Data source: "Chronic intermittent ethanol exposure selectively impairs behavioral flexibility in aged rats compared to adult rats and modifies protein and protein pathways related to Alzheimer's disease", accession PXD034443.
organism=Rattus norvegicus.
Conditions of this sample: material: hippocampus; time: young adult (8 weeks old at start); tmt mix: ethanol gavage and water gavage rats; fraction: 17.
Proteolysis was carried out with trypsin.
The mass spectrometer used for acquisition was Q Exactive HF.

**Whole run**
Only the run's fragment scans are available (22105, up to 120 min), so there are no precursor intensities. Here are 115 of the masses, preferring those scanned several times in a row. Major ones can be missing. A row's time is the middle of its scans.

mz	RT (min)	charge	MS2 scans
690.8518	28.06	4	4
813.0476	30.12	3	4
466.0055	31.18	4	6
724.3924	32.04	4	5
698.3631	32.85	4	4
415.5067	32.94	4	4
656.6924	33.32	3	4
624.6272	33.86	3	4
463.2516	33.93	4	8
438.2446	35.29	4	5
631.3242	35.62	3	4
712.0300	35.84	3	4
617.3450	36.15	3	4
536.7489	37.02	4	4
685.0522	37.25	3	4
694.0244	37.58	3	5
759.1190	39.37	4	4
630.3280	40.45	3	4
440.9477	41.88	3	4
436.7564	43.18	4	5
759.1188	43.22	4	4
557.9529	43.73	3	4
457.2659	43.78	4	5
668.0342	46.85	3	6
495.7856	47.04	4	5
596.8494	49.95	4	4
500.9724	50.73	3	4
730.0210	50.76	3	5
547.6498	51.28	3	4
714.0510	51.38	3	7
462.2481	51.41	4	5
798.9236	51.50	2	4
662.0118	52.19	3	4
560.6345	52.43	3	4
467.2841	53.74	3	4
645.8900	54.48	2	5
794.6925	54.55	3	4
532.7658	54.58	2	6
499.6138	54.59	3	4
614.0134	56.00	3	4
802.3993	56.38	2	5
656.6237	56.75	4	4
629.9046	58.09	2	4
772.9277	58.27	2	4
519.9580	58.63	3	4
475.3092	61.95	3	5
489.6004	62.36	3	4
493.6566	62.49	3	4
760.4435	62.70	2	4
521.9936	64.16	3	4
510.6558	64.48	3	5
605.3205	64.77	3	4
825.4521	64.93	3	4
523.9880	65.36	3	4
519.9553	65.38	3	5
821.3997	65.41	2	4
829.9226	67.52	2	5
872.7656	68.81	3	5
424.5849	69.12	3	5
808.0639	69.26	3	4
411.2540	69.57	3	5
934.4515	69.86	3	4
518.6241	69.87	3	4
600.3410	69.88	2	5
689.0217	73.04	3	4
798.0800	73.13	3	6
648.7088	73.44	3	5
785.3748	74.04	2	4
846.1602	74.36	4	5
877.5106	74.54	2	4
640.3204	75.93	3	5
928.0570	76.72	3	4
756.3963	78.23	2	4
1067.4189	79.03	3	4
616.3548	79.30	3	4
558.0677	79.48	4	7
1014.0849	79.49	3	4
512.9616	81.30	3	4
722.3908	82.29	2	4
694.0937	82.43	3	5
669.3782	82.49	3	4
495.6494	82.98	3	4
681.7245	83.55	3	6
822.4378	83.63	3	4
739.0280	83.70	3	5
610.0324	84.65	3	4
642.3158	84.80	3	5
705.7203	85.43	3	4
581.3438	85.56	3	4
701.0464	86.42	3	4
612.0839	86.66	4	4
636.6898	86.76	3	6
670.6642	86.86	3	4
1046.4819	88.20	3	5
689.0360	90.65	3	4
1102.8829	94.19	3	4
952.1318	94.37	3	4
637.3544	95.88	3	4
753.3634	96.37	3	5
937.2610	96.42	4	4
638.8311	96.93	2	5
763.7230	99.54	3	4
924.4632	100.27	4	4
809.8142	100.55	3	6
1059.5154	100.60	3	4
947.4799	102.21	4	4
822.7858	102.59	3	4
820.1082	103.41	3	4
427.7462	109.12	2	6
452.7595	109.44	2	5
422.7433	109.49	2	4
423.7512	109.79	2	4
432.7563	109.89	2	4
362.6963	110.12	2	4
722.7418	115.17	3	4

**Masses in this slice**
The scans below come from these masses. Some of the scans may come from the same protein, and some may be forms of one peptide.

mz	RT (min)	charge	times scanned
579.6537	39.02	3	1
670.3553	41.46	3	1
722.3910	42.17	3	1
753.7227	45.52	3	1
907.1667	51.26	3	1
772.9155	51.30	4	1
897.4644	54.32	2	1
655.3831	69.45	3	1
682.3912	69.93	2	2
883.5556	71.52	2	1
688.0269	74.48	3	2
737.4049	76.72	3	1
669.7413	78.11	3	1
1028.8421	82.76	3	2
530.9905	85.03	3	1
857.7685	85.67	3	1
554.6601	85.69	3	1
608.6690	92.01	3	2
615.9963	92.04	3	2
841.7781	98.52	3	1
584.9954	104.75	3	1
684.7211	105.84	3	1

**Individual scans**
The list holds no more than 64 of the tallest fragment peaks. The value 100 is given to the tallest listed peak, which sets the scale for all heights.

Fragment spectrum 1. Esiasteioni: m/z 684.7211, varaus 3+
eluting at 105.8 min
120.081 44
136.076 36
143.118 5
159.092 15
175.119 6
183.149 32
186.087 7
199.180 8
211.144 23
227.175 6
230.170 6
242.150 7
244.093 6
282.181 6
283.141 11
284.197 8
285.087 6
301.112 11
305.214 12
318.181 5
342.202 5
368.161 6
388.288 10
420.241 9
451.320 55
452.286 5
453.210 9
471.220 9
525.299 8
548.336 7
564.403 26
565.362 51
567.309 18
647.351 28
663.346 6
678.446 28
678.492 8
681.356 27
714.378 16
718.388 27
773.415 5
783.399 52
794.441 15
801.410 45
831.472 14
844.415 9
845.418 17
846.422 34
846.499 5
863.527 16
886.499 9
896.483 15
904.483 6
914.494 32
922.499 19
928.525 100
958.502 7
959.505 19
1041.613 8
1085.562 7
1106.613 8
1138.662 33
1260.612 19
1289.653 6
Leading candidate: (tmtpro)-DFFSLPLPLAPEFVR (confidence 0.99)
Marked peaks: [(120.08, "F immonium"), (175.12, "y1+"), (183.15, "internal-LP-CO"), (211.14, "internal-LP"), (282.18, "internal-PLA"), (305.21, "cleaved tag"), (420.24, "b1+"), (567.31, "b2+"), (647.35, "y5+"), (714.38, "b3+"), (718.39, "y6+"), (773.42, "a4+"), (783.40, "b4-H2O+"), (801.41, "b4+"), (831.47, "y7+"), (886.50, "a5+"), (896.48, "b5-H2O+"), (914.49, "b5+"), (928.53, "y8+"), (1041.61, "y9+"), (1106.61, "b7-H2O+"), (1138.66, "y10+")]

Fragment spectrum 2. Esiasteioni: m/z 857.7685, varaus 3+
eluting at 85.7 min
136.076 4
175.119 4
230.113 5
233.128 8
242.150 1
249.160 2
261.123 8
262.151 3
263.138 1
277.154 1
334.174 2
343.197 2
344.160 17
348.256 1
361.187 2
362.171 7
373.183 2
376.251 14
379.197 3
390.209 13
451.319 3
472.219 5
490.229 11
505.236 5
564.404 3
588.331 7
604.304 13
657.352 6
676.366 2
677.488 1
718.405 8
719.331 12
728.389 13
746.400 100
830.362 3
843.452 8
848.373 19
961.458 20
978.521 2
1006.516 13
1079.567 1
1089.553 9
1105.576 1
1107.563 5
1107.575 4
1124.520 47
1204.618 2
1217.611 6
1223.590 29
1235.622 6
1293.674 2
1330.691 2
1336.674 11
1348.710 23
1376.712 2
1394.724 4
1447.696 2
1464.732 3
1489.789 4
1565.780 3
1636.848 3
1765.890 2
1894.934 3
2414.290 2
Leading candidate: (tmtpro)-APDSAPYTQLVYLEDVDQSR (confidence 0.99)
Marked peaks: [(136.08, "Y immonium"), (175.12, "y1+"), (230.11, "internal-TQ"), (233.13, "internal-PY-CO"), (242.15, "internal-QL"), (249.16, "internal-YL-CO"), (261.12, "internal-PY"), (262.15, "y2+"), (263.14, "internal-VY"), (277.15, "internal-YL"), (343.20, "internal-TQL"), (344.16, "internal-PYT-H2O"), (348.26, "a1+"), (362.17, "internal-PYT"), (373.18, "y3-NH3+"), (376.25, "b1+"), (390.21, "y3+"), (490.23, "internal-PYTQ"), (505.24, "y4+"), (588.33, "b3+"), (604.30, "y5+"), (657.35, "b4-H2O+"), (718.41, "a5+"), (719.33, "y6+"), (728.39, "b5-H2O+"), (746.40, "b5+"), (830.36, "y7-H2O+"), (843.45, "b6+"), (848.37, "y7+"), (961.46, "y8+"), (978.52, "a7+"), (1006.52, "b7+"), (1079.57, "a8+"), (1089.55, "b8-H2O+"), (1107.56, "b8+"), (1124.52, "y9+"), (1217.61, "b9-H2O+"), (1223.59, "y10+"), (1235.62, "b9+"), (1330.69, "b10-H2O+"), (1336.67, "y11+"), (1348.71, "b10+"), (1447.70, "y12-NH3+"), (1464.73, "y12+"), (1565.78, "y13+")]
Probable second peptide in the scan: (tmtpro)-DRDVTFSPATIEEELIK(tmtpro) [z=3] - y1+ 451.32, y2+ 564.40, y3+ 677.49, b9+ 1293.67, b10+ 1394.72, b12+ 1636.85, b13+ 1765.89, b14+ 1894.93

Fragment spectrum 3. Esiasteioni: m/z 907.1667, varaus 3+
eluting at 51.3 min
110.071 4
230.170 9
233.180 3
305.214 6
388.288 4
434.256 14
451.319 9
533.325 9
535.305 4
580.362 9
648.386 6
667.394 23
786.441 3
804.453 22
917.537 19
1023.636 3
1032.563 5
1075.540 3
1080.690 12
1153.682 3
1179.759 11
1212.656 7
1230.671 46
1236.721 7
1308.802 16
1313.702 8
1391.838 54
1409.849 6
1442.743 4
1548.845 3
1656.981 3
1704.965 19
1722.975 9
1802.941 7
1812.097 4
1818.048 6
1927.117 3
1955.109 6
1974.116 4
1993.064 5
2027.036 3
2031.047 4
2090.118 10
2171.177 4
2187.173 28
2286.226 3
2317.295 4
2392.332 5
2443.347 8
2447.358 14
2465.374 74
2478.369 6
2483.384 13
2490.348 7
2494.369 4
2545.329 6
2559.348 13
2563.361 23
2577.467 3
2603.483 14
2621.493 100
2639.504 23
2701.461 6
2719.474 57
Leading candidate: (tmtpro)-EVPPPQQPLRPPSPAEDEK(tmtpro) (confidence 0.90)
Marked peaks: [(305.21, "cleaved tag"), (434.26, "b1+"), (451.32, "y1+"), (533.33, "b2+"), (580.36, "y2+"), (1993.06, "y15+"), (2090.12, "y16+"), (2187.17, "y17+"), (2286.23, "y18+"), (2719.47, "parent+")]

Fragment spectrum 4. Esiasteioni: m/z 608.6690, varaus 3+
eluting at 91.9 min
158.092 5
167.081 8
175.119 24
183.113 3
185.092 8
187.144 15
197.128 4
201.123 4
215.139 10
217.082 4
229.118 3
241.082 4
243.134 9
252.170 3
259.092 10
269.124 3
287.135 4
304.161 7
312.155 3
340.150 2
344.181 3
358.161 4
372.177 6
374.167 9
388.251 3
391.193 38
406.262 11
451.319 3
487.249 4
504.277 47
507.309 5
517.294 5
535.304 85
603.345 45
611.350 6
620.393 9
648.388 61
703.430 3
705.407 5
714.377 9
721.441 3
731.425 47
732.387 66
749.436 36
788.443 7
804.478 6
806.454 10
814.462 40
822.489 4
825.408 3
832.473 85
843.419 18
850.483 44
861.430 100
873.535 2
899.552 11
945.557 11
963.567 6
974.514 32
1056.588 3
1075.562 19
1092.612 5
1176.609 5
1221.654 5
Leading candidate: (tmtpro)-TELTTLEEVLSER (confidence 0.99)
Marked peaks: [(158.09, "y1-NH3+"), (175.12, "y1+"), (183.11, "internal-LS-H2O"), (187.14, "internal-LT-CO"), (197.13, "internal-LT-H2O"), (201.12, "internal-LS"), (215.14, "internal-LT"), (217.08, "internal-SE"), (229.12, "internal-EV"), (241.08, "internal-EE-H2O"), (243.13, "internal-EL"), (259.09, "internal-EE"), (287.14, "y2-NH3+"), (304.16, "y2+"), (340.15, "internal-EEV-H2O"), (344.18, "internal-ELT"), (358.16, "internal-EEV"), (372.18, "internal-LEE"), (374.17, "y3-NH3+"), (391.19, "y3+"), (406.26, "b1+"), (487.25, "y4-NH3+"), (504.28, "y4+"), (507.31, "a2+"), (517.29, "b2-H2O+"), (535.30, "b2+"), (603.35, "y5+"), (620.39, "a3+"), (648.39, "b3+"), (714.38, "y6-H2O+"), (721.44, "a4+"), (731.43, "b4-H2O+"), (732.39, "y6+"), (749.44, "b4+"), (822.49, "a5+"), (832.47, "b5-H2O+"), (843.42, "y7-H2O+"), (850.48, "b5+"), (861.43, "y7+"), (945.56, "b6-H2O+"), (963.57, "b6+"), (974.51, "y8+"), (1075.56, "y9+"), (1092.61, "b7+"), (1176.61, "y10+"), (1221.65, "b8+")]

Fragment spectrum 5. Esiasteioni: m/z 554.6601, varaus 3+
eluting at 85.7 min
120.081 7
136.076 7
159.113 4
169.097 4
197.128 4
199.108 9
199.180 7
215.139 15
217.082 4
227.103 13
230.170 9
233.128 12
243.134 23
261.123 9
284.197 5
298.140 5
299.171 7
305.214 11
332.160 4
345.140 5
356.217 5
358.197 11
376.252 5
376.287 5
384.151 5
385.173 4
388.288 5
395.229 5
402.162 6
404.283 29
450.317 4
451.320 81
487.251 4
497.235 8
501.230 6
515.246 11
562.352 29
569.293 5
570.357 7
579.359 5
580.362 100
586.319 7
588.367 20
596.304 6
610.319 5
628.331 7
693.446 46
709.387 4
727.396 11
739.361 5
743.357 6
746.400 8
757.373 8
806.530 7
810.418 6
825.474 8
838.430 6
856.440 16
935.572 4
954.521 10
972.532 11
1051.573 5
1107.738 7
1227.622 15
Leading candidate: VSEQGLIEILEK(tmtpro) (confidence 0.99)
Marked peaks: [(159.11, "a2+"), (169.10, "b2-H2O+"), (215.14, "internal-IE-CO"), (217.08, "internal-SE"), (243.13, "internal-IE"), (284.20, "internal-GLI"), (298.14, "b3-H2O+"), (299.17, "internal-QGL"), (305.21, "cleaved tag"), (345.14, "internal-SEQ"), (356.22, "internal-LIE"), (402.16, "internal-SEQG"), (451.32, "y1+"), (501.23, "b5+"), (562.35, "y2-H2O+"), (580.36, "y2+"), (596.30, "b6-H2O+"), (693.45, "y3+"), (709.39, "b7-H2O+"), (727.40, "b7+"), (806.53, "y4+"), (838.43, "b8-H2O+"), (856.44, "b8+"), (935.57, "y5+")]

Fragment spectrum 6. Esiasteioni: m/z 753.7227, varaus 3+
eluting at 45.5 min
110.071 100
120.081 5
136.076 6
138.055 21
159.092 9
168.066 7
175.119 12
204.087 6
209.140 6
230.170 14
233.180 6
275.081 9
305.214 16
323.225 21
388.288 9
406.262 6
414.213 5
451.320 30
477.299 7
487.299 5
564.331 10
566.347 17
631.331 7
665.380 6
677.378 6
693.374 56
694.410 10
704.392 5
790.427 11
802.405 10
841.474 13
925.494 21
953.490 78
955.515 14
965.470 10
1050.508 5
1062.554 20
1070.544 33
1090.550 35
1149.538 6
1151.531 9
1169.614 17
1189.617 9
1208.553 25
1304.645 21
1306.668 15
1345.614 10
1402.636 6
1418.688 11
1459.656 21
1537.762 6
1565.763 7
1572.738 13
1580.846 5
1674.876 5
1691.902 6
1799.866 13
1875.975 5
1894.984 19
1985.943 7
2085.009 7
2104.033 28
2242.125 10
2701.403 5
Leading candidate: (tmtpro)-TASEPYHVDNFQDK(tmtpro) (confidence 0.99)
Marked peaks: [(110.07, "H immonium"), (120.08, "F immonium"), (136.08, "Y immonium"), (305.21, "cleaved tag"), (406.26, "b1+"), (451.32, "y1+"), (477.30, "b2+"), (564.33, "b3+"), (566.35, "y2+"), (665.38, "a4+"), (677.38, "y3-NH3+"), (693.37, "b4+"), (694.41, "y3+"), (790.43, "b5+"), (841.47, "y4+"), (925.49, "a6+"), (953.49, "b6+"), (955.52, "y5+"), (1062.55, "a7+"), (1070.54, "y6+"), (1090.55, "b7+"), (1169.61, "y7+"), (1189.62, "b8+"), (1304.65, "b9+"), (1306.67, "y8+"), (1418.69, "b10+"), (1537.76, "a11+"), (1565.76, "b11+")]

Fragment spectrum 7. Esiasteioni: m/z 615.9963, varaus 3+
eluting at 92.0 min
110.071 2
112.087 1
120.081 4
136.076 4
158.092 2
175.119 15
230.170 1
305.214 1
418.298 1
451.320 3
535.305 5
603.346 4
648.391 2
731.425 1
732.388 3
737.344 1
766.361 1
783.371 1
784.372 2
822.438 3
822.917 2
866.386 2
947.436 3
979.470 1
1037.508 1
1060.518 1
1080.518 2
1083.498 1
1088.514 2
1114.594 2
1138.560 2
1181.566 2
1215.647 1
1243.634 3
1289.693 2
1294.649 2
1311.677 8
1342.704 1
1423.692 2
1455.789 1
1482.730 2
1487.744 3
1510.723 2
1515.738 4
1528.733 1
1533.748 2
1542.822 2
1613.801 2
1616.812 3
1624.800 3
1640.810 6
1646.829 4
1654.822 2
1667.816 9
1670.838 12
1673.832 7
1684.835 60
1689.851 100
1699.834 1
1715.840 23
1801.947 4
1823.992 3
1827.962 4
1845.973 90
Leading candidate: (tmtpro)-TELTTLEEVLSER with a sodium ion in place of a proton (+21.982 Da); the site is not settled (confidence 0.40)
Marked peaks: [(112.09, "R-NH3 immonium"), (158.09, "y1-NH3+"), (175.12, "y1+"), (305.21, "cleaved tag"), (535.31, "b2+"), (603.35, "y5+"), (648.39, "b3+"), (731.43, "b4-H2O+"), (732.39, "y6+"), (866.39, "y7-NH3+"), (979.47, "y8-NH3+"), (1080.52, "y9-NH3+"), (1114.59, "b7+"), (1181.57, "y10-NH3+"), (1215.65, "a8+"), (1243.63, "b8+"), (1294.65, "y11-NH3+"), (1311.68, "y11+"), (1342.70, "b9+"), (1423.69, "y12-NH3+"), (1455.79, "b10+"), (1542.82, "b11+"), (1845.97, "parent+")]

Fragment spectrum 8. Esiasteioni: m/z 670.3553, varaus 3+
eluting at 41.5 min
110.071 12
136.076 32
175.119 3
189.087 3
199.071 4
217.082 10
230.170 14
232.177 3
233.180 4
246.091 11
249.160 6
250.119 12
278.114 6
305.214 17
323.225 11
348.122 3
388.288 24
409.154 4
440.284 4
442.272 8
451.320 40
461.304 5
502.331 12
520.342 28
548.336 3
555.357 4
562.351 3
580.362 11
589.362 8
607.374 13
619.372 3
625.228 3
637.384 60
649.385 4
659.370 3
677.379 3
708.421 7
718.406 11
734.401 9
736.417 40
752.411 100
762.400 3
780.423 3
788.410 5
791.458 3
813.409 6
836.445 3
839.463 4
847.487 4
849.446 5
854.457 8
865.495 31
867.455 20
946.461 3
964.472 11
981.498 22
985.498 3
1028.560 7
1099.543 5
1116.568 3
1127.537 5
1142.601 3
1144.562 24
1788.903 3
Leading candidate: SK(tmtpro)SEMNYIDGEK(tmtpro) (confidence 0.99)
Marked peaks: [(136.08, "Y immonium"), (189.09, "internal-SE-CO"), (199.07, "internal-SE-H2O"), (217.08, "internal-SE"), (246.09, "internal-MN"), (250.12, "internal-NY-CO"), (278.11, "internal-NY"), (305.21, "cleaved tag"), (348.12, "internal-SEM"), (409.15, "internal-MNY"), (451.32, "y1+"), (502.33, "b2-H2O+"), (520.34, "b2+"), (562.35, "y2-H2O+"), (580.36, "y2+"), (589.36, "b3-H2O+"), (607.37, "b3+"), (619.37, "y3-H2O+"), (637.38, "y3+"), (649.39, "internal-K(tmtpro)SE"), (708.42, "a4+"), (718.41, "b4-H2O+"), (734.40, "y4-H2O+"), (736.42, "b4+"), (752.41, "y4+"), (780.42, "internal-K(tmtpro)SEM"), (839.46, "a5+"), (847.49, "y5-H2O+"), (849.45, "b5-H2O+"), (865.50, "y5+"), (867.46, "b5+"), (964.47, "b6-NH3+"), (981.50, "b6+"), (1028.56, "y6+"), (1116.57, "a7+"), (1127.54, "b7-NH3+"), (1142.60, "y7+"), (1144.56, "b7+")]

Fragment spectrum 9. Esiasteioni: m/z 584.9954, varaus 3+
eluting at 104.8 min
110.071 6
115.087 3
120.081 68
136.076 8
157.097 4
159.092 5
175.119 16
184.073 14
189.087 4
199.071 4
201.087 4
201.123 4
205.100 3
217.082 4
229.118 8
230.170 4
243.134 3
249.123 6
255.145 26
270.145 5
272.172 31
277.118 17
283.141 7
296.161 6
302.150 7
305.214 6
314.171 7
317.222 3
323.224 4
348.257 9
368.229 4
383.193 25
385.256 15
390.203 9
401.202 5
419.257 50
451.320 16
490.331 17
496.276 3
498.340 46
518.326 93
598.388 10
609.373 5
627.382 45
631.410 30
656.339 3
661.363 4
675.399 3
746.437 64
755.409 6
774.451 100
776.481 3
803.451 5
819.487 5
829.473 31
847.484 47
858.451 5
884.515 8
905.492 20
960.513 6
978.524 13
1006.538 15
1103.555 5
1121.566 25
Leading candidate: (tmtpro)-NVLDTMFELLPR selected as M+1 (confidence 0.99)
Marked peaks: [(120.08, "F immonium"), (175.12, "y1+"), (189.09, "internal-DT-CO"), (199.07, "internal-DT-H2O"), (201.12, "internal-LD-CO"), (217.08, "internal-DT"), (229.12, "internal-LD"), (243.13, "internal-EL"), (249.12, "internal-FE-CO"), (255.15, "y2-NH3+"), (272.17, "y2+"), (277.12, "internal-FE"), (305.21, "cleaved tag"), (368.23, "y3-NH3+"), (385.26, "y3+"), (390.20, "internal-FEL"), (419.26, "b1+"), (490.33, "a2+"), (498.34, "y4+"), (518.33, "b2+"), (609.37, "y5-H2O+"), (627.38, "y5+"), (631.41, "b3+"), (746.44, "b4+"), (774.45, "y6+"), (819.49, "a5+"), (829.47, "b5-H2O+"), (847.48, "b5+"), (905.49, "y7+"), (960.51, "b6-H2O+"), (978.52, "b6+"), (1006.54, "y8+"), (1103.56, "y9-H2O+"), (1121.57, "y9+")]

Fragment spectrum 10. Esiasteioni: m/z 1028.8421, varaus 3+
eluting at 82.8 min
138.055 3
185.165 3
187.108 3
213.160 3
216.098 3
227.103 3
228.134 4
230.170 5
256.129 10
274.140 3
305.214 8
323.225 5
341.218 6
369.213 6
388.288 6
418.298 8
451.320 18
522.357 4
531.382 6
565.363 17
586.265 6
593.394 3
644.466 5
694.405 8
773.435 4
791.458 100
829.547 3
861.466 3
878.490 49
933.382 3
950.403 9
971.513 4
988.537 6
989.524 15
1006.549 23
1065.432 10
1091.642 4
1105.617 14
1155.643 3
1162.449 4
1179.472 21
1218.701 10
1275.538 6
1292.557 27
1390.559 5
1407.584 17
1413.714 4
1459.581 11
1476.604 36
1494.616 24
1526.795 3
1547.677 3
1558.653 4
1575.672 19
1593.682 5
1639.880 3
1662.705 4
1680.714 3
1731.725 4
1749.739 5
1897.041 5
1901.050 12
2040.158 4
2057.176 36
Leading candidate: TGPLGC(cam)SNYDNLDSVSSVLVQSPENK(tmtpro) (confidence 0.99)
Marked peaks: [(185.17, "internal-VL-CO"), (187.11, "internal-SV"), (213.16, "internal-VL"), (216.10, "internal-QS"), (227.10, "internal-PE"), (228.13, "a3+"), (256.13, "b3+"), (274.14, "internal-SVS"), (305.21, "cleaved tag"), (341.22, "a4+"), (369.21, "b4+"), (451.32, "y1+"), (565.36, "y2+"), (586.27, "b6+"), (694.41, "y3+"), (791.46, "y4+"), (861.47, "y5-NH3+"), (878.49, "y5+"), (933.38, "b9-NH3+"), (950.40, "b9+"), (988.54, "y6-H2O+"), (989.52, "y6-NH3+"), (1006.55, "y6+"), (1065.43, "b10+"), (1105.62, "y7+"), (1162.45, "b11-NH3+"), (1179.47, "b11+"), (1218.70, "y8+"), (1275.54, "b12-NH3+"), (1292.56, "b12+"), (1390.56, "b13-NH3+"), (1407.58, "b13+"), (1476.60, "b14-H2O+"), (1494.62, "b14+"), (1575.67, "b15-H2O+"), (1593.68, "b15+"), (1662.71, "b16-H2O+"), (1680.71, "b16+"), (1749.74, "b17-H2O+")]

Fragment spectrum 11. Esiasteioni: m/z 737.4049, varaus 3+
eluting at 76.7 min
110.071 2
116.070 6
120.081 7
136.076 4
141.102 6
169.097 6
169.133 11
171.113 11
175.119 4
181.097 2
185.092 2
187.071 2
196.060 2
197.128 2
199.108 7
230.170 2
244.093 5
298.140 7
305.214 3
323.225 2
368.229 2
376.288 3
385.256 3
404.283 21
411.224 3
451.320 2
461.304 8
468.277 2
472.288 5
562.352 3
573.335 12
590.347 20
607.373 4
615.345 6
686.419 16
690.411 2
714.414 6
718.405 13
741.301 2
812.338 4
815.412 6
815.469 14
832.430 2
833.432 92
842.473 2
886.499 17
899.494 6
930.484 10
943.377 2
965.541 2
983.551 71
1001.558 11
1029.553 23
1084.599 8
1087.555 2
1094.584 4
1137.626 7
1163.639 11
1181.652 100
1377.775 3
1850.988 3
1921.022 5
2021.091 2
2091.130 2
Leading candidate: (tmtpro)-VGEQDPVPTPAELTSPIR (confidence 0.99)
Marked peaks: [(141.10, "internal-PA-CO"), (169.10, "internal-PA"), (169.13, "internal-PV-CO"), (171.11, "internal-PT-CO"), (175.12, "y1+"), (181.10, "internal-PT-H2O"), (185.09, "internal-SP"), (187.07, "internal-GE"), (197.13, "internal-PV"), (199.11, "internal-PT"), (244.09, "internal-QD"), (298.14, "internal-PAE"), (305.21, "cleaved tag"), (368.23, "y3-NH3+"), (376.29, "a1+"), (385.26, "y3+"), (404.28, "b1+"), (411.22, "internal-PAEL"), (461.30, "b2+"), (472.29, "y4+"), (562.35, "a3+"), (573.34, "y5+"), (590.35, "b3+"), (686.42, "y6+"), (690.41, "a4+"), (718.41, "b4+"), (815.47, "y7+"), (833.43, "b5+"), (886.50, "y8+"), (930.48, "b6+"), (965.54, "y9-H2O+"), (983.55, "y9+"), (1001.56, "a7+"), (1029.55, "b7+"), (1084.60, "y10+"), (1163.64, "y11-H2O+"), (1181.65, "y11+"), (1377.78, "y13+")]

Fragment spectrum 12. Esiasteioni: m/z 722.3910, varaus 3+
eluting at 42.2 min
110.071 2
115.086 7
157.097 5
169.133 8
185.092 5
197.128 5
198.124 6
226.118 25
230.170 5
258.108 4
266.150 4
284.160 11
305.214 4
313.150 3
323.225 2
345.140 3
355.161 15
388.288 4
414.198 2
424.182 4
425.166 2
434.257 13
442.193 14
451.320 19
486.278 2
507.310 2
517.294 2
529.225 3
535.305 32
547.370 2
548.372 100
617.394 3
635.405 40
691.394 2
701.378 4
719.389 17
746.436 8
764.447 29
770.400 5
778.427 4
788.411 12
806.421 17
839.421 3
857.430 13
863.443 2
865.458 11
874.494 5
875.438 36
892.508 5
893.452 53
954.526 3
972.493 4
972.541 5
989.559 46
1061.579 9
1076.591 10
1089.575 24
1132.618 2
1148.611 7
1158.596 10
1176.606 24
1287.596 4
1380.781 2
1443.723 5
Leading candidate: (tmtpro)-ETPSSSPVSPQESPK(tmtpro) (confidence 0.99)
Marked peaks: [(157.10, "internal-PS-CO"), (169.13, "internal-PV-CO"), (185.09, "internal-PS"), (197.13, "internal-PV"), (198.12, "internal-PQ-CO"), (226.12, "internal-PQ"), (258.11, "internal-QE"), (266.15, "internal-SPV-H2O"), (284.16, "internal-SPV"), (305.21, "cleaved tag"), (313.15, "internal-SPQ"), (345.14, "internal-QES"), (355.16, "internal-PQE"), (434.26, "b1+"), (442.19, "internal-SPQE"), (451.32, "y1+"), (486.28, "y6-H2O++"), (507.31, "a2+"), (517.29, "b2-H2O+"), (535.31, "b2+"), (548.37, "y2+"), (617.39, "y3-H2O+"), (635.41, "y3+"), (691.39, "a4+"), (701.38, "b4-H2O+"), (719.39, "b4+"), (746.44, "y4-H2O+"), (764.45, "y4+"), (778.43, "a5+"), (788.41, "b5-H2O+"), (806.42, "b5+"), (865.46, "a6+"), (874.49, "y5-H2O+"), (875.44, "b6-H2O+"), (892.51, "y5+"), (893.45, "b6+"), (972.49, "b7-H2O+"), (989.56, "y6+"), (1061.58, "a8+"), (1076.59, "y7+"), (1089.58, "b8+"), (1148.61, "a9+"), (1158.60, "b9-H2O+"), (1176.61, "b9+")]

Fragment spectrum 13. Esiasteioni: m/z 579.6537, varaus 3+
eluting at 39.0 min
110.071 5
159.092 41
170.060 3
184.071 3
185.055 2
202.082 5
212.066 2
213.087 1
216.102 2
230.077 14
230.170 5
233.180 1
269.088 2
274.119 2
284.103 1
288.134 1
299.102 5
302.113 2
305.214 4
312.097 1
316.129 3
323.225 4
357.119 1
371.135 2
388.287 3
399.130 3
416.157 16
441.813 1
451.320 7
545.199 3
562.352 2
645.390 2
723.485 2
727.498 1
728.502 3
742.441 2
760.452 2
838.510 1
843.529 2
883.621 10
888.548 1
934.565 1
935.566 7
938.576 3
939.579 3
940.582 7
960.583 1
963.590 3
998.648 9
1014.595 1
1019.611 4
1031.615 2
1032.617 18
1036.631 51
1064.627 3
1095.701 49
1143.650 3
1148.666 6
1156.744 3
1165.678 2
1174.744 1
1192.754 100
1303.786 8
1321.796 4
Leading candidate: NDWEPPDK(tmtpro)K(tmtpro) (confidence 0.99)
Marked peaks: [(159.09, "W immonium"), (202.08, "a2+"), (212.07, "b2-H2O+"), (213.09, "internal-PD"), (230.08, "b2+"), (274.12, "internal-DW-CO"), (288.13, "internal-WE-CO"), (302.11, "internal-DW"), (305.21, "cleaved tag"), (316.13, "internal-WE"), (399.13, "b3-NH3+"), (416.16, "b3+"), (451.32, "y1+"), (545.20, "b4+"), (645.39, "internal-PDK(tmtpro)"), (742.44, "internal-PPDK(tmtpro)"), (883.62, "y2+"), (998.65, "y3+"), (1095.70, "y4+"), (1174.74, "y5-H2O+"), (1192.75, "y5+"), (1303.79, "y6-H2O+"), (1321.80, "y6+")]

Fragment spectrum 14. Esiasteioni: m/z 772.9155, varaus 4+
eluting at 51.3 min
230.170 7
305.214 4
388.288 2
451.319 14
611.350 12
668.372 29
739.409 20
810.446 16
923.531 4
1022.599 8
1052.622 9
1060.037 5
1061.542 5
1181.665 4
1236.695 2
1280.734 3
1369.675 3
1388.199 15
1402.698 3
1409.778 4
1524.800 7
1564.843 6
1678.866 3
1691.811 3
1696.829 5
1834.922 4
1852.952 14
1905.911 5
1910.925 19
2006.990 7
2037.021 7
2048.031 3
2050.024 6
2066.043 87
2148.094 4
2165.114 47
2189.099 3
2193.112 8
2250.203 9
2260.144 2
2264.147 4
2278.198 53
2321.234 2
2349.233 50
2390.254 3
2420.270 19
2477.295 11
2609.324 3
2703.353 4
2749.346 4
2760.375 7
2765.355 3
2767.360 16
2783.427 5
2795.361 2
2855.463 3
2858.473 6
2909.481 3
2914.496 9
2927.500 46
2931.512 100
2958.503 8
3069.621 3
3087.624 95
Leading candidate: (tmtpro)-AK(tmtpro)EDEVEDRGDVDVLAAGC(cam)K(tmtpro) (confidence 0.99)
Marked peaks: [(305.21, "cleaved tag"), (451.32, "y1+"), (611.35, "y2+"), (668.37, "y3+"), (739.41, "y4+"), (810.45, "y5+"), (923.53, "y6+"), (1022.60, "y7+"), (1052.62, "b4+"), (1181.67, "b5+"), (1236.70, "y9+"), (1280.73, "b6+"), (1409.78, "b7+"), (1524.80, "b8+"), (1564.84, "y12+"), (1852.95, "b11+"), (2037.02, "y16+"), (2050.02, "b13-NH3+"), (2148.09, "b14-H2O+")]

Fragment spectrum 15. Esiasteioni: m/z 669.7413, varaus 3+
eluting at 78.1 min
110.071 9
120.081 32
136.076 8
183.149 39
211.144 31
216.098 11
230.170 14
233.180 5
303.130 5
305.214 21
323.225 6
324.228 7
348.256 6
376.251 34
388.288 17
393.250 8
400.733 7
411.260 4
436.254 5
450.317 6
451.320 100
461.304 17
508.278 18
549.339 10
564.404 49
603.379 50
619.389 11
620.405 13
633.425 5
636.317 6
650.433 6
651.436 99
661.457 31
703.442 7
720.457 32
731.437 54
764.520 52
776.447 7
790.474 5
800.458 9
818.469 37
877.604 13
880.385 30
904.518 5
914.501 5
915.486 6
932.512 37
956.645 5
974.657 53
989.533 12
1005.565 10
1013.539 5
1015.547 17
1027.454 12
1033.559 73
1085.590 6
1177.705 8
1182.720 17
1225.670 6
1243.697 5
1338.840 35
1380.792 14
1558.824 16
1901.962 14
Leading candidate: (tmtpro)-ALNQSNTPLLSLK(tmtpro) (confidence 0.99)
Marked peaks: [(183.15, "internal-PL-CO"), (211.14, "internal-PL"), (216.10, "internal-QS"), (303.13, "internal-SNT"), (305.21, "cleaved tag"), (324.23, "internal-PLL"), (348.26, "a1+"), (376.25, "b1+"), (411.26, "internal-PLLS"), (451.32, "y1+"), (564.40, "y2+"), (603.38, "b3+"), (633.43, "y3-H2O+"), (651.44, "y3+"), (703.44, "a4+"), (731.44, "b4+"), (764.52, "y4+"), (790.47, "a5+"), (800.46, "b5-H2O+"), (818.47, "b5+"), (877.60, "y5+"), (904.52, "a6+"), (914.50, "b6-H2O+"), (915.49, "b6-NH3+"), (932.51, "b6+"), (956.65, "y6-H2O+"), (974.66, "y6+"), (1005.57, "a7+"), (1015.55, "b7-H2O+"), (1033.56, "b7+"), (1243.70, "b9+")]

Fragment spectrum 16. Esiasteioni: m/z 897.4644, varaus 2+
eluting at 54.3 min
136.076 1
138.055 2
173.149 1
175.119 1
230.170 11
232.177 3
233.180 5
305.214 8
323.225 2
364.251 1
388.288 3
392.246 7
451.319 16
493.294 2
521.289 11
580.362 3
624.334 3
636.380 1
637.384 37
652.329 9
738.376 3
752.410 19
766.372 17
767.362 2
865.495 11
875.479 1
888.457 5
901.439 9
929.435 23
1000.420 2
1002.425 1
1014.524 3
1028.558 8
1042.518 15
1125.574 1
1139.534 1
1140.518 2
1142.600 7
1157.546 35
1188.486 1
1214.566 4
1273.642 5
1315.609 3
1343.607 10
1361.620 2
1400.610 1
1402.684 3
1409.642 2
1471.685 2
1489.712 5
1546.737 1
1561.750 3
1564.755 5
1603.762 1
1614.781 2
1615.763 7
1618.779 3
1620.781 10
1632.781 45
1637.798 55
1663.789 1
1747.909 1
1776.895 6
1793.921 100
Compared with scan 8, the neutral mass is about 215.13 Da lighter. Shared peaks include that scan's y1+, y2+, y3+, y4+, y5+, y6+ and y7+. Moved by the same mass: scan 8's b3+ to 392.25 (b1+ here), b4+ to 521.29 (b2+ here), b5+ to 652.33 (b3+ here), b6+ to 766.37 (b4+ here), b7+ to 929.44 (b5+ here).
Leading candidate: (tmtpro)-SEMNYIDGEK(tmtpro) (confidence 0.99)
Marked peaks: [(136.08, "Y immonium"), (305.21, "cleaved tag"), (364.25, "a1+"), (392.25, "b1+"), (451.32, "y1+"), (493.29, "a2+"), (521.29, "b2+"), (580.36, "y2+"), (624.33, "a3+"), (637.38, "y3+"), (652.33, "b3+"), (738.38, "a4+"), (752.41, "y4+"), (766.37, "b4+"), (865.50, "y5+"), (888.46, "parent-H2O++"), (901.44, "a5+"), (929.44, "b5+"), (1014.52, "a6+"), (1028.56, "y6+"), (1042.52, "b6+"), (1125.57, "y7-NH3+"), (1139.53, "b7-H2O+"), (1140.52, "b7-NH3+"), (1142.60, "y7+"), (1157.55, "b7+"), (1214.57, "b8+"), (1273.64, "y8+"), (1315.61, "a9+"), (1343.61, "b9+"), (1402.68, "y9+"), (1793.92, "parent+")]

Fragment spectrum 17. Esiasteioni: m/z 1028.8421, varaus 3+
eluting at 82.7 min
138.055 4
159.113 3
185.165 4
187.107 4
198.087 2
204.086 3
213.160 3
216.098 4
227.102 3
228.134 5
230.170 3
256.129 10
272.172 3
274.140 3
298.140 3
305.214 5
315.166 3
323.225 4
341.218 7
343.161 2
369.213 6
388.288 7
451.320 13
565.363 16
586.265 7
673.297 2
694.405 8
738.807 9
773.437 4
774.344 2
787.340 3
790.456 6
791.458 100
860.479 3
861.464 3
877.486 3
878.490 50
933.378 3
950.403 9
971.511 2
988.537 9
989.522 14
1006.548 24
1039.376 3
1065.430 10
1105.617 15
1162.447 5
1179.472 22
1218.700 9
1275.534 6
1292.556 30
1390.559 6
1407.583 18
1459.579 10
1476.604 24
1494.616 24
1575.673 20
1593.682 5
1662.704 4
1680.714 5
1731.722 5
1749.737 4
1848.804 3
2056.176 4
Same precursor as scan 10 and at about the same time. Shared peaks include scan 10's y1+, y2+, y3+, y4+, y5+, y6+, y7+ and y8+.
Leading candidate: TGPLGC(cam)SNYDNLDSVSSVLVQSPENK(tmtpro) (confidence 0.99)
Marked peaks: [(159.11, "internal-SV-CO"), (185.17, "internal-VL-CO"), (187.11, "internal-SV"), (198.09, "internal-QS-H2O"), (213.16, "internal-VL"), (216.10, "internal-QS"), (227.10, "internal-PE"), (228.13, "a3+"), (256.13, "b3+"), (274.14, "internal-SVS"), (305.21, "cleaved tag"), (315.17, "internal-VQS"), (341.22, "a4+"), (343.16, "internal-DNL"), (369.21, "b4+"), (451.32, "y1+"), (565.36, "y2+"), (586.27, "b6+"), (673.30, "b7+"), (694.41, "y3+"), (787.34, "b8+"), (791.46, "y4+"), (860.48, "y5-H2O+"), (861.46, "y5-NH3+"), (878.49, "y5+"), (933.38, "b9-NH3+"), (950.40, "b9+"), (988.54, "y6-H2O+"), (989.52, "y6-NH3+"), (1006.55, "y6+"), (1065.43, "b10+"), (1105.62, "y7+"), (1162.45, "b11-NH3+"), (1179.47, "b11+"), (1218.70, "y8+"), (1275.53, "b12-NH3+"), (1292.56, "b12+"), (1390.56, "b13-NH3+"), (1407.58, "b13+"), (1476.60, "b14-H2O+"), (1494.62, "b14+"), (1575.67, "b15-H2O+"), (1593.68, "b15+"), (1662.70, "b16-H2O+"), (1680.71, "b16+"), (1749.74, "b17-H2O+"), (1848.80, "b18-H2O+")]

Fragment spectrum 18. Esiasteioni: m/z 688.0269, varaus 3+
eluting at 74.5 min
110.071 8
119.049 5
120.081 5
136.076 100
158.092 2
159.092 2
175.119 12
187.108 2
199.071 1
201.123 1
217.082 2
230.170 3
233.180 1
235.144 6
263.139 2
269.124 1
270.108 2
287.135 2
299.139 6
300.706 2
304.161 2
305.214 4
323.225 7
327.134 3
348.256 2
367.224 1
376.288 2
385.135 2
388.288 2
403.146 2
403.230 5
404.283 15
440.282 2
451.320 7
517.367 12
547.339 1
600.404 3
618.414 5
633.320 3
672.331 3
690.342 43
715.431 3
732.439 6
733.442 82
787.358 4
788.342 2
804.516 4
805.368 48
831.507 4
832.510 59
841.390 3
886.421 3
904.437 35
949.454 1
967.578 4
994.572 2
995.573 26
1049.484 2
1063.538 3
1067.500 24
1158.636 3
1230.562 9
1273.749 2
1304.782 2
Leading candidate: (tmtpro)-VITDVYYVDGTEVER (confidence 0.99)
Marked peaks: [(136.08, "Y immonium"), (158.09, "y1-NH3+"), (175.12, "y1+"), (199.07, "internal-TD-H2O"), (217.08, "internal-TD"), (235.14, "internal-VY-CO"), (263.14, "internal-VY"), (287.14, "y2-NH3+"), (299.14, "internal-YY-CO"), (304.16, "y2+"), (305.21, "cleaved tag"), (327.13, "internal-YY"), (376.29, "a1+"), (403.15, "internal-DGTE"), (403.23, "y3+"), (404.28, "b1+"), (517.37, "b2+"), (600.40, "b3-H2O+"), (618.41, "b3+"), (633.32, "y5+"), (672.33, "y6-H2O+"), (690.34, "y6+"), (715.43, "b4-H2O+"), (733.44, "b4+"), (787.36, "y7-H2O+"), (788.34, "y7-NH3+"), (804.52, "a5+"), (805.37, "y7+"), (832.51, "b5+"), (886.42, "y8-H2O+"), (904.44, "y8+"), (967.58, "a6+"), (995.57, "b6+"), (1049.48, "y9-H2O+"), (1067.50, "y9+"), (1158.64, "b7+"), (1230.56, "y10+")]

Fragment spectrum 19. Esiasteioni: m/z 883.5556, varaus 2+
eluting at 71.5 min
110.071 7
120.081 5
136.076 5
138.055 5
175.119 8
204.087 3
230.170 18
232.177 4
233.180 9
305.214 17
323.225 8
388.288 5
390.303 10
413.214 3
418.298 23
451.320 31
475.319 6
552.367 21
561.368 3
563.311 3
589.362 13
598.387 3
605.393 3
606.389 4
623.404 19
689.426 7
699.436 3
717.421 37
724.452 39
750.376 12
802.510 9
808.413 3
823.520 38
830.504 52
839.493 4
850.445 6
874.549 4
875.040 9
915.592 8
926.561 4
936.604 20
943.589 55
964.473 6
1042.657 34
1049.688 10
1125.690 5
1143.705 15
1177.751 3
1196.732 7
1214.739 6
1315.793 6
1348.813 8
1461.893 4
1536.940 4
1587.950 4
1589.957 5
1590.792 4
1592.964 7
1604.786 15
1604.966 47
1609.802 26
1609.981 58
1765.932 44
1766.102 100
Leading candidate: (tmtpro)-LGNQLIVTATK(tmtpro) (confidence 0.99)
Marked peaks: [(305.21, "cleaved tag"), (390.30, "a1+"), (413.21, "internal-GNQL"), (418.30, "b1+"), (451.32, "y1+"), (475.32, "b2+"), (552.37, "y2+"), (561.37, "a3+"), (589.36, "b3+"), (605.39, "y3-H2O+"), (623.40, "y3+"), (689.43, "a4+"), (717.42, "b4+"), (724.45, "y4+"), (802.51, "a5+"), (823.52, "y5+"), (830.50, "b5+"), (874.55, "parent-H2O++"), (875.04, "parent-NH3++"), (915.59, "a6+"), (926.56, "b6-NH3+"), (936.60, "y6+"), (943.59, "b6+"), (1042.66, "b7+"), (1049.69, "y7+"), (1125.69, "b8-H2O+"), (1143.71, "b8+"), (1177.75, "y8+"), (1196.73, "b9-H2O+"), (1214.74, "b9+"), (1315.79, "b10+"), (1348.81, "y10+"), (1766.10, "parent+")]

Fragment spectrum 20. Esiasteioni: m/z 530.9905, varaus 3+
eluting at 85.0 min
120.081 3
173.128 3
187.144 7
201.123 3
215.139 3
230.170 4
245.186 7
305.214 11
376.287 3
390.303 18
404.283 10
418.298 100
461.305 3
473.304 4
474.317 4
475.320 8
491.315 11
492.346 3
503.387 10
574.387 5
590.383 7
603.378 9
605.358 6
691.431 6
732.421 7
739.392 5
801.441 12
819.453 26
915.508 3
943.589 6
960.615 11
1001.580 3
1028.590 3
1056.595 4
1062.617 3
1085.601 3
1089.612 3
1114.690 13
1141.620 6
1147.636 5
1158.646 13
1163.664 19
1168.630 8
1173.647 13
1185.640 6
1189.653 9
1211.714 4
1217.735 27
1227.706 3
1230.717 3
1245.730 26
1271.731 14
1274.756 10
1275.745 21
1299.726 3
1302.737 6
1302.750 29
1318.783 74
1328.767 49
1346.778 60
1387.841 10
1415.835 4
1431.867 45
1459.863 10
Leading candidate: (tmtpro)-VSVTIRPGMTLL (confidence 0.99)
Marked peaks: [(245.19, "y2+"), (305.21, "cleaved tag"), (376.29, "a1+"), (404.28, "b1+"), (473.30, "b2-H2O+"), (491.32, "b2+"), (590.38, "b3+"), (691.43, "b4+"), (943.59, "b6-NH3+"), (960.62, "b6+"), (1001.58, "y9+"), (1114.69, "b8+"), (1217.74, "a9+"), (1245.73, "b9+"), (1318.78, "a10+"), (1328.77, "b10-H2O+"), (1346.78, "b10+"), (1431.87, "a11+"), (1459.86, "b11+")]

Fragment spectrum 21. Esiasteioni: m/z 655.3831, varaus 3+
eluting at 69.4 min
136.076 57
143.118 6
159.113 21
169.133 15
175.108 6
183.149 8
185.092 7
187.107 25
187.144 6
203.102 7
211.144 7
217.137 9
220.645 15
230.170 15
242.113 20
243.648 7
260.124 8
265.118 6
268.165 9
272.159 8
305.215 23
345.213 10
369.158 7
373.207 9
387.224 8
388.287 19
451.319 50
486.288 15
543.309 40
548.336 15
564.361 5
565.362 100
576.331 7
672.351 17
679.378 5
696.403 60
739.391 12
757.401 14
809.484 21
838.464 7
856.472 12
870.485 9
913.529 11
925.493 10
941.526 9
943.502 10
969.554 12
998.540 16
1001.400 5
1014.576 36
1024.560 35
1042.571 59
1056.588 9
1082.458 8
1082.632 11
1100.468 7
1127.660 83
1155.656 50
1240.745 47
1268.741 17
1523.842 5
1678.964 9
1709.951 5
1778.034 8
Leading candidate: VSVTIRPGMTLLMNK(tmtpro) (confidence 0.99)
Marked peaks: [(159.11, "a2+"), (187.11, "b2+"), (268.17, "b3-H2O+"), (305.22, "cleaved tag"), (387.22, "b4+"), (451.32, "y1+"), (548.34, "y2-NH3+"), (565.36, "y2+"), (679.38, "y3-NH3+"), (696.40, "y3+"), (809.48, "y4+"), (913.53, "a9+"), (941.53, "b9+"), (1014.58, "a10+"), (1024.56, "b10-H2O+"), (1042.57, "b10+"), (1127.66, "a11+"), (1155.66, "b11+"), (1240.75, "a12+"), (1268.74, "b12+"), (1678.96, "y12+"), (1778.03, "y13+")]

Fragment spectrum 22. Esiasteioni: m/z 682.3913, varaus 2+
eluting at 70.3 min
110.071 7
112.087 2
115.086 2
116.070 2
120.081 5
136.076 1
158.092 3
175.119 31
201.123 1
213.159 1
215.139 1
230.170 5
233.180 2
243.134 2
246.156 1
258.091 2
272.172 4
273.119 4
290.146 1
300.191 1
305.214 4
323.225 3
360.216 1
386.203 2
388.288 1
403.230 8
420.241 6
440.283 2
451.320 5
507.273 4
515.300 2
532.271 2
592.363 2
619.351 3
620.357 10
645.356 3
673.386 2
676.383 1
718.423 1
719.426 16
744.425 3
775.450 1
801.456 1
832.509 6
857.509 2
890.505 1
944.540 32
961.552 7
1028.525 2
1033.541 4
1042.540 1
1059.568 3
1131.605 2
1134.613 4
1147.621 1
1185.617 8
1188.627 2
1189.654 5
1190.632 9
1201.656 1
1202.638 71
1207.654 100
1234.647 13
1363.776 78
Leading candidate: (tmtpro)-DSIVLELDR (confidence 0.99)
Marked peaks: [(112.09, "R-NH3 immonium"), (158.09, "y1-NH3+"), (175.12, "y1+"), (273.12, "y2-NH3+"), (290.15, "y2+"), (300.19, "internal-SIV"), (305.21, "cleaved tag"), (386.20, "y3-NH3+"), (403.23, "y3+"), (420.24, "b1+"), (507.27, "b2+"), (532.27, "y4+"), (592.36, "a3+"), (620.36, "b3+"), (645.36, "y5+"), (673.39, "parent-H2O++"), (719.43, "b4+"), (744.43, "y6+"), (832.51, "b5+"), (857.51, "y7+"), (944.54, "y8+"), (961.55, "b6+"), (1189.65, "b8+"), (1363.78, "parent+")]

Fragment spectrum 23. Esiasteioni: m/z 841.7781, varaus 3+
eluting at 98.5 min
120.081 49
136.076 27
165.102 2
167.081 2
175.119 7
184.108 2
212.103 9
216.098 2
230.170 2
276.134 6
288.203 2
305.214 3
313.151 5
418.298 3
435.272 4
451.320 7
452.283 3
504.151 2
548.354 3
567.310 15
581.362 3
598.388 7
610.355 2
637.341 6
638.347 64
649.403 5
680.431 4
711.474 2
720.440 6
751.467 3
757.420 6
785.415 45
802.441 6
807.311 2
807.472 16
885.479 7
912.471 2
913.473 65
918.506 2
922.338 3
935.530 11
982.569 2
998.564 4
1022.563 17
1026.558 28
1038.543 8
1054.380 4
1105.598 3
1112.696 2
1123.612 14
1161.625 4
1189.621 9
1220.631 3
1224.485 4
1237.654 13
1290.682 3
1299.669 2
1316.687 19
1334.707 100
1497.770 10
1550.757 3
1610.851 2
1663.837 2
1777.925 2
Leading candidate: (tmtpro)-FDAFQLYPNTSQSATLFLR (confidence 0.99)
Marked peaks: [(120.08, "F immonium"), (136.08, "Y immonium"), (175.12, "y1+"), (184.11, "internal-PN-CO"), (212.10, "internal-PN"), (216.10, "internal-NT"), (276.13, "internal-FQ"), (288.20, "y2+"), (305.21, "cleaved tag"), (313.15, "internal-PNT"), (435.27, "y3+"), (452.28, "b1+"), (548.35, "y4+"), (567.31, "b2+"), (610.36, "a3+"), (638.35, "b3+"), (649.40, "y5+"), (720.44, "y6+"), (757.42, "a4+"), (785.42, "b4+"), (807.47, "y7+"), (885.48, "a5+"), (913.47, "b5+"), (918.51, "y8-NH3+"), (935.53, "y8+"), (998.56, "a6+"), (1022.56, "y9+"), (1026.56, "b6+"), (1105.60, "y10-H2O+"), (1123.61, "y10+"), (1161.63, "a7+"), (1189.62, "b7+"), (1220.63, "y11-NH3+"), (1237.65, "y11+"), (1316.69, "y12-H2O+"), (1334.71, "y12+"), (1497.77, "y13+"), (1610.85, "y14+")]

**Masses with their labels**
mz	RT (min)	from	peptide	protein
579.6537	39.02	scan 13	NDWEPPDK(tmtpro)K(tmtpro)	Sorbs1
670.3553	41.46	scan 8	SK(tmtpro)SEMNYIDGEK(tmtpro)	Sorbs1
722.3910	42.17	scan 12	(tmtpro)-ETPSSSPVSPQESPK(tmtpro)	Sorbs1
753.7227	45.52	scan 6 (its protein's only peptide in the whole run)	(tmtpro)-TASEPYHVDNFQDK(tmtpro)	Ttl (rests on one peptide)
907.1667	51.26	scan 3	(tmtpro)-EVPPPQQPLRPPSPAEDEK(tmtpro)	Prkcsh
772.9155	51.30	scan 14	(tmtpro)-AK(tmtpro)EDEVEDRGDVDVLAAGC(cam)K(tmtpro)	Tp53bp1
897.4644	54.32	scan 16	(tmtpro)-SEMNYIDGEK(tmtpro)	Sorbs1
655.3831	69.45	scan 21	VSVTIRPGMTLLMNK(tmtpro)	Ddt
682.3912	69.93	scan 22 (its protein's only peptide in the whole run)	(tmtpro)-DSIVLELDR	Cope (rests on one peptide)
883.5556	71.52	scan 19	(tmtpro)-LGNQLIVTATK(tmtpro)	Fam171a1
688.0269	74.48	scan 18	(tmtpro)-VITDVYYVDGTEVER	Tp53bp1
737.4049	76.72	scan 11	(tmtpro)-VGEQDPVPTPAELTSPIR	Sorbs1
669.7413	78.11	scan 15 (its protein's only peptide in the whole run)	(tmtpro)-ALNQSNTPLLSLK(tmtpro)	Tpcn1 (rests on one peptide)
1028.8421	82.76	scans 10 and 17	TGPLGC(cam)SNYDNLDSVSSVLVQSPENK(tmtpro)	Brinp2 (or a close relative)
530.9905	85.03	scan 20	(tmtpro)-VSVTIRPGMTLL	Ddt
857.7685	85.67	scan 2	(tmtpro)-APDSAPYTQLVYLEDVDQSR	Fam171a1
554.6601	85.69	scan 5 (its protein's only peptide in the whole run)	VSEQGLIEILEK(tmtpro)	Pdcd5 (rests on one peptide)
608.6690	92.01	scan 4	(tmtpro)-TELTTLEEVLSER	Ttyh1
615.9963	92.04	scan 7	(tmtpro)-TELTTLEEVLSER + a sodium ion in place of a proton (+21.982 Da) (site open) (only a guess)	Ttyh1, if the peptide is right
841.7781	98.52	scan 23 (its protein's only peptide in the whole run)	(tmtpro)-FDAFQLYPNTSQSATLFLR	Speg (rests on one peptide)
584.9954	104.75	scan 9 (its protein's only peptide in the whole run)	(tmtpro)-NVLDTMFELLPR selected as M+1	Tpcn1 (rests on one peptide)
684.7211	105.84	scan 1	(tmtpro)-DFFSLPLPLAPEFVR	Brinp2

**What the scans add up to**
- Scans 1, 10 and 17: 2 peptides of BMP/retinoic acid-inducible neural-specific protein 2 (Brinp2, Q8K1M8). These scans cover residues 106-120 and 229-254 of its 783 residues. 1 of the peptides could also come from a close relative.
- Scans 2 and 19: 2 peptides of Family with sequence similarity 171, member A1 (Fam171a1, A0ABK0M7I5). These scans cover residues 100-110 and 797-816 of its 911 residues.
- Scans 8, 11, 12, 13 and 16: 5 peptides of Sorbin and SH3 domain containing 1 (Sorbs1, A0ABK0LDC1). These scans cover residues 80-94, 211-228, 308-319 and 343-351 of its 1623 residues.
- Scans 9 and 15: 2 peptides of Two pore calcium channel protein 1 (Tpcn1, Q9WTN5). These scans cover residues 386-398 and 556-567 of its 817 residues.
- Scans 14 and 18: 2 peptides of TP53-binding protein 1 (Tp53bp1, F1M842). These scans cover residues 587-606 and 1253-1267 of its 1972 residues.
- Scans 20 and 21: 2 peptides of D-dopachrome decarboxylase (Ddt, P80254). These scans cover residues 38-52 of its 118 residues.